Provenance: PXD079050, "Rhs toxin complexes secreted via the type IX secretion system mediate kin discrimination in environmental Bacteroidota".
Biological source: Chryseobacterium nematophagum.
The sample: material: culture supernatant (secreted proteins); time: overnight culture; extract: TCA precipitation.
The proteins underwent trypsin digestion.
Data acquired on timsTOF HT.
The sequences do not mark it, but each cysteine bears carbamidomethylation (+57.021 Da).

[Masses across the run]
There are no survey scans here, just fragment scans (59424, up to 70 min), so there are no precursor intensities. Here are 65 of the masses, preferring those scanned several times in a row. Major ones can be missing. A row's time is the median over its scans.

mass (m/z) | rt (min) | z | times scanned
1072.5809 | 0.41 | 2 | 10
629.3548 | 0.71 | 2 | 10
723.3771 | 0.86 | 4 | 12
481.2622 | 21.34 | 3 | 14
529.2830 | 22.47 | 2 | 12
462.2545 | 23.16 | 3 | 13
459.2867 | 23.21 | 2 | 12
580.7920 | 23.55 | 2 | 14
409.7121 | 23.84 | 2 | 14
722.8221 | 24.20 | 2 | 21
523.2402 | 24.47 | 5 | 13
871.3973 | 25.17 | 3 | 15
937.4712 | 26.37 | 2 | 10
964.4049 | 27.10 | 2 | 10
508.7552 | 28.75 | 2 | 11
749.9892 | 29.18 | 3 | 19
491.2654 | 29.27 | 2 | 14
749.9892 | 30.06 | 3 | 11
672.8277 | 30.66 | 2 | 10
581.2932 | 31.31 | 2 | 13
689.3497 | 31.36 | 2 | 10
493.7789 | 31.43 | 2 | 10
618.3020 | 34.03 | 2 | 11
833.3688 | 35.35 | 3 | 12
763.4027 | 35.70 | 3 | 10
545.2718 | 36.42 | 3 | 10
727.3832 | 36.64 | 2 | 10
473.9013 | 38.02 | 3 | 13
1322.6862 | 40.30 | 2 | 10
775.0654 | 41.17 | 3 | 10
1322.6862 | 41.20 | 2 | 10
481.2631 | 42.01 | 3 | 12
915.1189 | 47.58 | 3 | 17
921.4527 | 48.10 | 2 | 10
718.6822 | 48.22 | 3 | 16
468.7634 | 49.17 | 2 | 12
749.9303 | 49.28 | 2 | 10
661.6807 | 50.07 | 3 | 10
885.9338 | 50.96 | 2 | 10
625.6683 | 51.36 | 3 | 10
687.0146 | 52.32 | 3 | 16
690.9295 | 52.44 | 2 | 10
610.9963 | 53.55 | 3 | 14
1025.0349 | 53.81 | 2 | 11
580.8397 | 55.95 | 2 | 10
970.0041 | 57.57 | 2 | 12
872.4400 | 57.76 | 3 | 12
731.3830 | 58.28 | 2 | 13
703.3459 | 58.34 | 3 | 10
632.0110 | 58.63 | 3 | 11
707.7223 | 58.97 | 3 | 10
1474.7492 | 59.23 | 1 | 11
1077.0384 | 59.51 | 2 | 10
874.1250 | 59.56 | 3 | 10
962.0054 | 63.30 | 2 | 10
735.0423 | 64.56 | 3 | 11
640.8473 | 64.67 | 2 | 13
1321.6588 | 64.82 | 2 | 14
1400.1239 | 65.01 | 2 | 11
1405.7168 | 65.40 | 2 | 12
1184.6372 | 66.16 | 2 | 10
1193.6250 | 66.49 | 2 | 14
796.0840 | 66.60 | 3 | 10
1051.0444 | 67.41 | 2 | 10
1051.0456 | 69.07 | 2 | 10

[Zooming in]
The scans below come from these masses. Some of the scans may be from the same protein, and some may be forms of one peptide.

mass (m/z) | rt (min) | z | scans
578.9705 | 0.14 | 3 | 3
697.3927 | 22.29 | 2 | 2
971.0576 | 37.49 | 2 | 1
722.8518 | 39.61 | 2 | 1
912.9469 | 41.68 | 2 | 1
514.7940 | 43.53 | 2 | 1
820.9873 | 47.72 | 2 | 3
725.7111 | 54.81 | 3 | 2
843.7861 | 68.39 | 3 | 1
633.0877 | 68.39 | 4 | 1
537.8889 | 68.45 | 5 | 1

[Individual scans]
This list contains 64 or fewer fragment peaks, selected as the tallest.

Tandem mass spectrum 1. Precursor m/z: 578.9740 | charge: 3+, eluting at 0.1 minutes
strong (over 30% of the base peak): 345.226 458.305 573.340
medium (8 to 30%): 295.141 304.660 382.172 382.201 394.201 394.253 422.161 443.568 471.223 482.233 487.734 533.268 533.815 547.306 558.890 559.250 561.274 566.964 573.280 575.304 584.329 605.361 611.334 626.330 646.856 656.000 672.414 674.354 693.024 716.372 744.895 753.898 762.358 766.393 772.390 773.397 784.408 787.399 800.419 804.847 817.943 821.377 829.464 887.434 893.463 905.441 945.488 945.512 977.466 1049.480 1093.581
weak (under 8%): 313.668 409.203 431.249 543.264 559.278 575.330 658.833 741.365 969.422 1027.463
Interpreted peaks: 345.226 y3, 458.305 y4, 573.340 y5, 672.414 y6, 945.488 y9, 753.898 y14(2+), 905.441 b8, 744.895 y14-H2O(2+), 772.390 b7-H2O, 773.397 b7-NH3, 887.434 b8-H2O, 573.280 b11-NH3(2+)
Shortlist:
1. EVNTAKFDASVDIAVR, 90%

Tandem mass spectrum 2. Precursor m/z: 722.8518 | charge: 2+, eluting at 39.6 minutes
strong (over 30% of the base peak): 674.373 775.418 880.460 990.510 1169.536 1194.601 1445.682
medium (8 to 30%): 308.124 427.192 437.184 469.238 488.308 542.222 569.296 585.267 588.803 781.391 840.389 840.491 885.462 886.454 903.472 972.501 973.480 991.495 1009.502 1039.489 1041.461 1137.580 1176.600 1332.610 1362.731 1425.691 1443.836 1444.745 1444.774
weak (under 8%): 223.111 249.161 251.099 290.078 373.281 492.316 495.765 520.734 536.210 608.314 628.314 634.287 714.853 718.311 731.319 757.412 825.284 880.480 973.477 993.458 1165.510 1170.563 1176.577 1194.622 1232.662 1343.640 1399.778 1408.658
Interpreted peaks: 373.281 y3, 488.308 y4, 674.373 y6, 775.418 y7, 903.472 y8, 990.510 y9, 495.765 y9(2+), 1137.580 y10, 569.296 y10(2+), 1194.601 y11, 308.124 b3, 542.222 b5, 757.412 y7-H2O, 885.462 y8-H2O, 886.454 y8-NH3, 972.501 y9-H2O, 973.480 y9-NH3, 1176.600 y11-H2O, 588.803 y11-H2O(2+), 437.184 b4-H2O
Shortlist:
1. SYGFSQTGEDLLK, 99%

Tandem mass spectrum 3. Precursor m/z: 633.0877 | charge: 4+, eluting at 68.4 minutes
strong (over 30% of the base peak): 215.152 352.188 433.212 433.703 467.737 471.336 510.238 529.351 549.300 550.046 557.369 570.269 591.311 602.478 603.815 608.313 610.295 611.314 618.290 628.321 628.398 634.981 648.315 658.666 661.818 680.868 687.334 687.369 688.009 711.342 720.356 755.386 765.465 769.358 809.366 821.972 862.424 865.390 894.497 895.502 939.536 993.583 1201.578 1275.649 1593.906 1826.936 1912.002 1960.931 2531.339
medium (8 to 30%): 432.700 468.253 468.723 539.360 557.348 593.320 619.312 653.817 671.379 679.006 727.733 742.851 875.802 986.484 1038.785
Interpreted peaks: 557.369 y5, 628.398 y6, 765.465 y7, 894.497 y8, 993.583 y9, 1593.906 y14, 865.390 b8, 468.723 b9(2+), 619.312 b12(2+), 687.334 b19(3+), 539.360 y5-H2O, 510.238 b10-H2O(2+), 610.295 b12-H2O(2+)
Shortlist:
1. VAYHEAGHATISWLVEHASPLLK, 90%

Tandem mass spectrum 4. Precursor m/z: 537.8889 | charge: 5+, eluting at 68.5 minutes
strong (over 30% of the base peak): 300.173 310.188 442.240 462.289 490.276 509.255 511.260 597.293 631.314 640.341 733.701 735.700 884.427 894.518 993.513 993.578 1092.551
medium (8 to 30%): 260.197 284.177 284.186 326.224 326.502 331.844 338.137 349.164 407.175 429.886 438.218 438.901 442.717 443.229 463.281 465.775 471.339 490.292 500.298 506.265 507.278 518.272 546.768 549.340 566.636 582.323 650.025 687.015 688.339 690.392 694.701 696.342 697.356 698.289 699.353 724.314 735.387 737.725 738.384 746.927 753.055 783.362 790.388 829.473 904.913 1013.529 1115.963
Relative to scan 3, this peptide measures about 156.09 Da heavier. The peaks in common include scan 3's y8 and y9. Moved by the same mass, divided by the ion's charge: that scan's b9(2+) to 546.768 (b10(2+) here), b12(2+) to 697.356 (b13(2+) here).
Interpreted peaks: 260.197 y2, 894.518 y8, 993.578 y9, 690.392 y12(2+), 746.927 y13(2+), 490.276 b4, 884.427 b8, 442.717 b8(2+), 511.260 b9(2+), 1092.551 b10, 546.768 b10(2+), 597.293 b11(2+), 697.356 b13(2+), 790.388 b14(2+), 310.188 b3-NH3, 688.339 b13-H2O(2+)
Shortlist:
1. RVAYHEAGHATISWLVEHASPLLK, 90%

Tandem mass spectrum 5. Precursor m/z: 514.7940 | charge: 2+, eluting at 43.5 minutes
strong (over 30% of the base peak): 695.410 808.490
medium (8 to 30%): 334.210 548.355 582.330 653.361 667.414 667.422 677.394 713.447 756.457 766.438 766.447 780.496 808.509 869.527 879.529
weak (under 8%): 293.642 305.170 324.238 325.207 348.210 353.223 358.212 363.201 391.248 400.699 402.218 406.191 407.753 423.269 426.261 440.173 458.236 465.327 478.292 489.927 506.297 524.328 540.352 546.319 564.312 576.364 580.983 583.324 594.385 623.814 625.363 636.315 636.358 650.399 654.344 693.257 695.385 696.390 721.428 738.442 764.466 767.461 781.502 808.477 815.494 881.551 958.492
Interpreted peaks: no assignments
Shortlist: none found

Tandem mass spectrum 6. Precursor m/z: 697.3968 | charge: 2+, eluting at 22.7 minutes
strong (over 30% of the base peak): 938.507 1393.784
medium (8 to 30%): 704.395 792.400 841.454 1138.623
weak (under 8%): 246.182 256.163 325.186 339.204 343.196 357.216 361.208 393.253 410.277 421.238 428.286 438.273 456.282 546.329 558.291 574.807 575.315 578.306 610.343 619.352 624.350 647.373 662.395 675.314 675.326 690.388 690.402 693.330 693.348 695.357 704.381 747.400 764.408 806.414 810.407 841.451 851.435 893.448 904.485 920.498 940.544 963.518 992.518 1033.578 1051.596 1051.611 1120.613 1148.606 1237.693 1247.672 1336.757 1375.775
Interpreted peaks: 246.182 y2, 361.208 y3, 546.329 y5, 647.373 y6, 704.395 y7, 841.454 y8, 938.507 y9, 1051.596 y10, 1138.623 y11, 1237.693 y12, 619.352 y12(2+), 1336.757 y13, 256.163 b3, 343.196 b4, 456.282 b5, 690.388 b7, 1033.578 b11, 1148.606 b12, 574.807 b12(2+), 1247.672 b13, 624.350 b13(2+), 920.498 y9-H2O, 1120.613 y11-H2O, 610.343 y12-H2O(2+), 325.186 b4-H2O, 438.273 b5-H2O, 428.286 a5, 662.395 a7, 1393.784 prec, 578.306 int PHGTGK, 575.315 b12(2+) 13C
Shortlist:
1. GVVSLPHGTGKDVK, 99%

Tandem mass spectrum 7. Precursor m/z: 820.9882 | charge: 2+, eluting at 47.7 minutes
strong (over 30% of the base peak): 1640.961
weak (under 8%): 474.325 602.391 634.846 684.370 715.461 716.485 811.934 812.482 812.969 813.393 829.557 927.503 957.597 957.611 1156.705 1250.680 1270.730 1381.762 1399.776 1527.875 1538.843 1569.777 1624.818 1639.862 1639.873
Interpreted peaks: 474.325 y4, 602.391 y5, 715.461 y6, 957.597 y8, 1156.705 y10, 1270.730 y11, 1399.776 y12, 1527.875 y13, 684.370 b6, 634.846 b11(2+), 1381.762 b12, 1250.680 b11-H2O, 812.482 prec-NH3(2+), 1640.961 prec
Shortlist:
1. IKENAQELIQTLIK, 99%

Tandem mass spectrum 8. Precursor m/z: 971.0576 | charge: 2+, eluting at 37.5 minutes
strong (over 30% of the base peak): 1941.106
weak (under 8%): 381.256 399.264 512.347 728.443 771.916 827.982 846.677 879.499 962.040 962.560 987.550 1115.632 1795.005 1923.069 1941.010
Interpreted peaks: 987.550 y9, 1115.632 y10, 771.916 y14(2+), 399.264 b4, 512.347 b5, 1795.005 b17, 381.256 b4-H2O, 962.040 prec-H2O(2+), 962.560 prec-NH3(2+), 1941.106 prec
Shortlist:
1. AITILAENKDKLDALANK, 90%

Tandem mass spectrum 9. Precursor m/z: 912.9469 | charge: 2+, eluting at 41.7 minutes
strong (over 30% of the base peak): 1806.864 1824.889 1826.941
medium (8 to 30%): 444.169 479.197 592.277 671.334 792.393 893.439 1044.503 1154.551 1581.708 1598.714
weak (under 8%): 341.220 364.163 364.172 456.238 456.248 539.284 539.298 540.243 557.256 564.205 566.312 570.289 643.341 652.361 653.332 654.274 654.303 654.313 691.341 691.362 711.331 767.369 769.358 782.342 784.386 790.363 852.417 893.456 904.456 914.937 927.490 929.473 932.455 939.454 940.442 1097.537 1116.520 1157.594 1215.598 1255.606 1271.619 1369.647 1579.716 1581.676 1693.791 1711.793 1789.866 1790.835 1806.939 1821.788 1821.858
Interpreted peaks: 364.163 y3, 479.197 y4, 592.277 y5, 691.341 y6, 792.393 y7, 893.439 y8, 1097.537 y10, 1154.551 y11, 1255.606 y12, 1369.647 y13, 1598.714 y15, 1711.793 y16, 341.220 b3, 456.248 b4, 570.289 b5, 671.334 b6, 932.455 b9, 1581.676 y15-NH3, 1693.791 y16-H2O, 653.332 b6-H2O, 654.313 b6-NH3, 711.331 b7-NH3, 767.369 b8-H2O, 1116.520 b11-H2O, 1215.598 b12-H2O, 643.341 a6, 904.456 a9, 1824.889 prec
Shortlist:
1. IINDNTGGFTTVLDGCK, 99%

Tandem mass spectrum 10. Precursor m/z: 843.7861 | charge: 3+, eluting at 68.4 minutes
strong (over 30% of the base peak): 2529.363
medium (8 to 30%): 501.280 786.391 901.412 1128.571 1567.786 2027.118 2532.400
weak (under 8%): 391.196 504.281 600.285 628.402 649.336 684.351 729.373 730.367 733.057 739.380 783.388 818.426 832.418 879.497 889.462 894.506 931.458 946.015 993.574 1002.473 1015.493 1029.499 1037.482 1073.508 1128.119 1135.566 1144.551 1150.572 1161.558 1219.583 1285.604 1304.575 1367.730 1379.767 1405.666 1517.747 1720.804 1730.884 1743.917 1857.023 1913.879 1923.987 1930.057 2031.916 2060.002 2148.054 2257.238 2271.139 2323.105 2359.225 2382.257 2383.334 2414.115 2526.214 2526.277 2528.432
The same neutral mass as scan 3, at another charge and at about the same time. Recurring here: scan 3's y6, y8 and y9.
Interpreted peaks: 628.402 y6, 894.506 y8, 993.574 y9, 1379.767 y12, 1930.057 y18, 2359.225 y21, 600.285 b5, 1037.482 b10, 1150.572 b11, 818.426 b15(2+), 2060.002 b19, 1135.566 b21(2+), 1219.583 b12-H2O, 1405.666 b13-H2O
Shortlist:
1. VAYHEAGHATISWLVEHASPLLK, 90%

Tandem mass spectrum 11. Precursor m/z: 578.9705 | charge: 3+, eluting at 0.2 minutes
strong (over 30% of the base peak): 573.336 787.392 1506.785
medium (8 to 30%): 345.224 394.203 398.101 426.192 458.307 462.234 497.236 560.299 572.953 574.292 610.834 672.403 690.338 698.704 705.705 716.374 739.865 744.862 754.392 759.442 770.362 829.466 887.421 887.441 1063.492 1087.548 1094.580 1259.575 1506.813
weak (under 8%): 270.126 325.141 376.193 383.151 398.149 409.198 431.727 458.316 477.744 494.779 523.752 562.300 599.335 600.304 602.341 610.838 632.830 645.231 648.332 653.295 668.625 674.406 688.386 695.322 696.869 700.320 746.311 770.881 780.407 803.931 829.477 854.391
The same precursor as scan 1 and at about the same time. The peaks in common include scan 1's y3, y4, y5 and y6.
Interpreted peaks: 345.224 y3, 458.307 y4, 573.336 y5, 672.403 y6, 759.442 y7, 610.834 y11(2+), 696.869 y13(2+), 1506.785 y14, 1063.492 b10, 426.192 b4-H2O, 497.236 b5-H2O, 887.421 b8-H2O, 1259.575 b12-H2O, 462.234 int AKFD
Shortlist:
1. EVNTAKFDASVDIAVR, 99%

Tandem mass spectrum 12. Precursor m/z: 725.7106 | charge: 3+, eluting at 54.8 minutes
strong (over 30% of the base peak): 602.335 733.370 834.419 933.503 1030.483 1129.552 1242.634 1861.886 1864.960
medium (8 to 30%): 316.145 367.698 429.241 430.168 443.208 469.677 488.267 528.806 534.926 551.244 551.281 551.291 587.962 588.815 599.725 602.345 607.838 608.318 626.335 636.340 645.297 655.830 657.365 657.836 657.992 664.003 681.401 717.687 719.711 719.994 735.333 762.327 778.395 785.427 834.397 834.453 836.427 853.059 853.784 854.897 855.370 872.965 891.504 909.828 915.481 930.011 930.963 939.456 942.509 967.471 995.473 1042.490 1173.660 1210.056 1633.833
Interpreted peaks: 602.335 y6, 733.370 y7, 834.419 y8, 967.471 y18(2+), 1030.483 b9, 1129.552 b10, 1242.634 b11, 915.481 y9-H2O, 778.395 b14-H2O(2+), 719.711 prec-H2O(3+)
Shortlist:
1. IKDGWTDVDVIVTMPAVMGK, 90%

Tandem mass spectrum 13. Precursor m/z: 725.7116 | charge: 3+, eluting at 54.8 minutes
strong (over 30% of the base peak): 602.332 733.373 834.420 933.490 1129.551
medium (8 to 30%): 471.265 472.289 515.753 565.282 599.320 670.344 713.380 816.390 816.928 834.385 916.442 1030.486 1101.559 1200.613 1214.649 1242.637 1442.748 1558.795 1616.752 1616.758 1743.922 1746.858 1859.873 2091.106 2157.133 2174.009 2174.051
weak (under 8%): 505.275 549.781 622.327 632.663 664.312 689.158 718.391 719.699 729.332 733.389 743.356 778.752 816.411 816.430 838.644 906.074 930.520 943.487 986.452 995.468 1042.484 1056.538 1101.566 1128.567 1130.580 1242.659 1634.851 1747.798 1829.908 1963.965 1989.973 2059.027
Same precursor as scan 12 and at about the same time. The peaks in common include that scan's b9, b10, b11, y6, y7 and y8.
Interpreted peaks: 505.275 y5, 602.332 y6, 733.373 y7, 834.420 y8, 933.490 y9, 816.390 b7, 1030.486 b9, 1129.551 b10, 565.282 b10(2+), 1242.637 b11, 1442.748 b13, 816.411 y8-H2O, 1242.659 y12-H2O, 622.327 y12-NH3(2+), 1558.795 y15-NH3, 1101.559 a10, 1214.649 a11, 719.699 prec-H2O(3+)
Shortlist:
1. IKDGWTDVDVIVTMPAVMGK, 90%

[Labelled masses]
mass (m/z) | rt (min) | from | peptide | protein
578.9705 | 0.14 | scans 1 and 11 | EVNTAKFDASVDIAVR | rplA
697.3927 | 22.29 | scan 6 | GVVSLPHGTGKDVK | rplA
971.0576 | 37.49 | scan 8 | AITILAENKDKLDALANK | hflB
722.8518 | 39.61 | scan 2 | SYGFSQTGEDLLK | Polyketide cyclase (A0A3M7L6S2)
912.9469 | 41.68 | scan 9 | IINDNTGGFTTVLDGCK | Polyketide cyclase (A0A3M7L6S2)
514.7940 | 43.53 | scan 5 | unlabelled | -
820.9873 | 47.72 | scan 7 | IKENAQELIQTLIK | rplA
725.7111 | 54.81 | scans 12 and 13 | IKDGWTDVDVIVTMPAVMGK | rplA
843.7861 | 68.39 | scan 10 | VAYHEAGHATISWLVEHASPLLK | hflB
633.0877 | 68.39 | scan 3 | VAYHEAGHATISWLVEHASPLLK | hflB
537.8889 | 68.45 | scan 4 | RVAYHEAGHATISWLVEHASPLLK | hflB

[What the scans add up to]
- Scans 1, 6, 7, 11, 12 and 13: 4 peptides of Large ribosomal subunit protein uL1 (rplA, A0A3M7L7P5). These scans cover residues 32-47, 61-74, 104-123 and 185-198 of its 230 residues.
- Scans 2 and 9: 2 peptides of Polyketide cyclase (D1632_11700, A0A3M7L6S2). These scans cover residues 100-129 of its 148 residues.
- Scans 3, 4, 8 and 10: 3 peptides of ATP-dependent zinc metalloprotease FtsH (hflB, A0A3M7LHA4). These scans cover residues 447-470 and 590-607 of its 661 residues.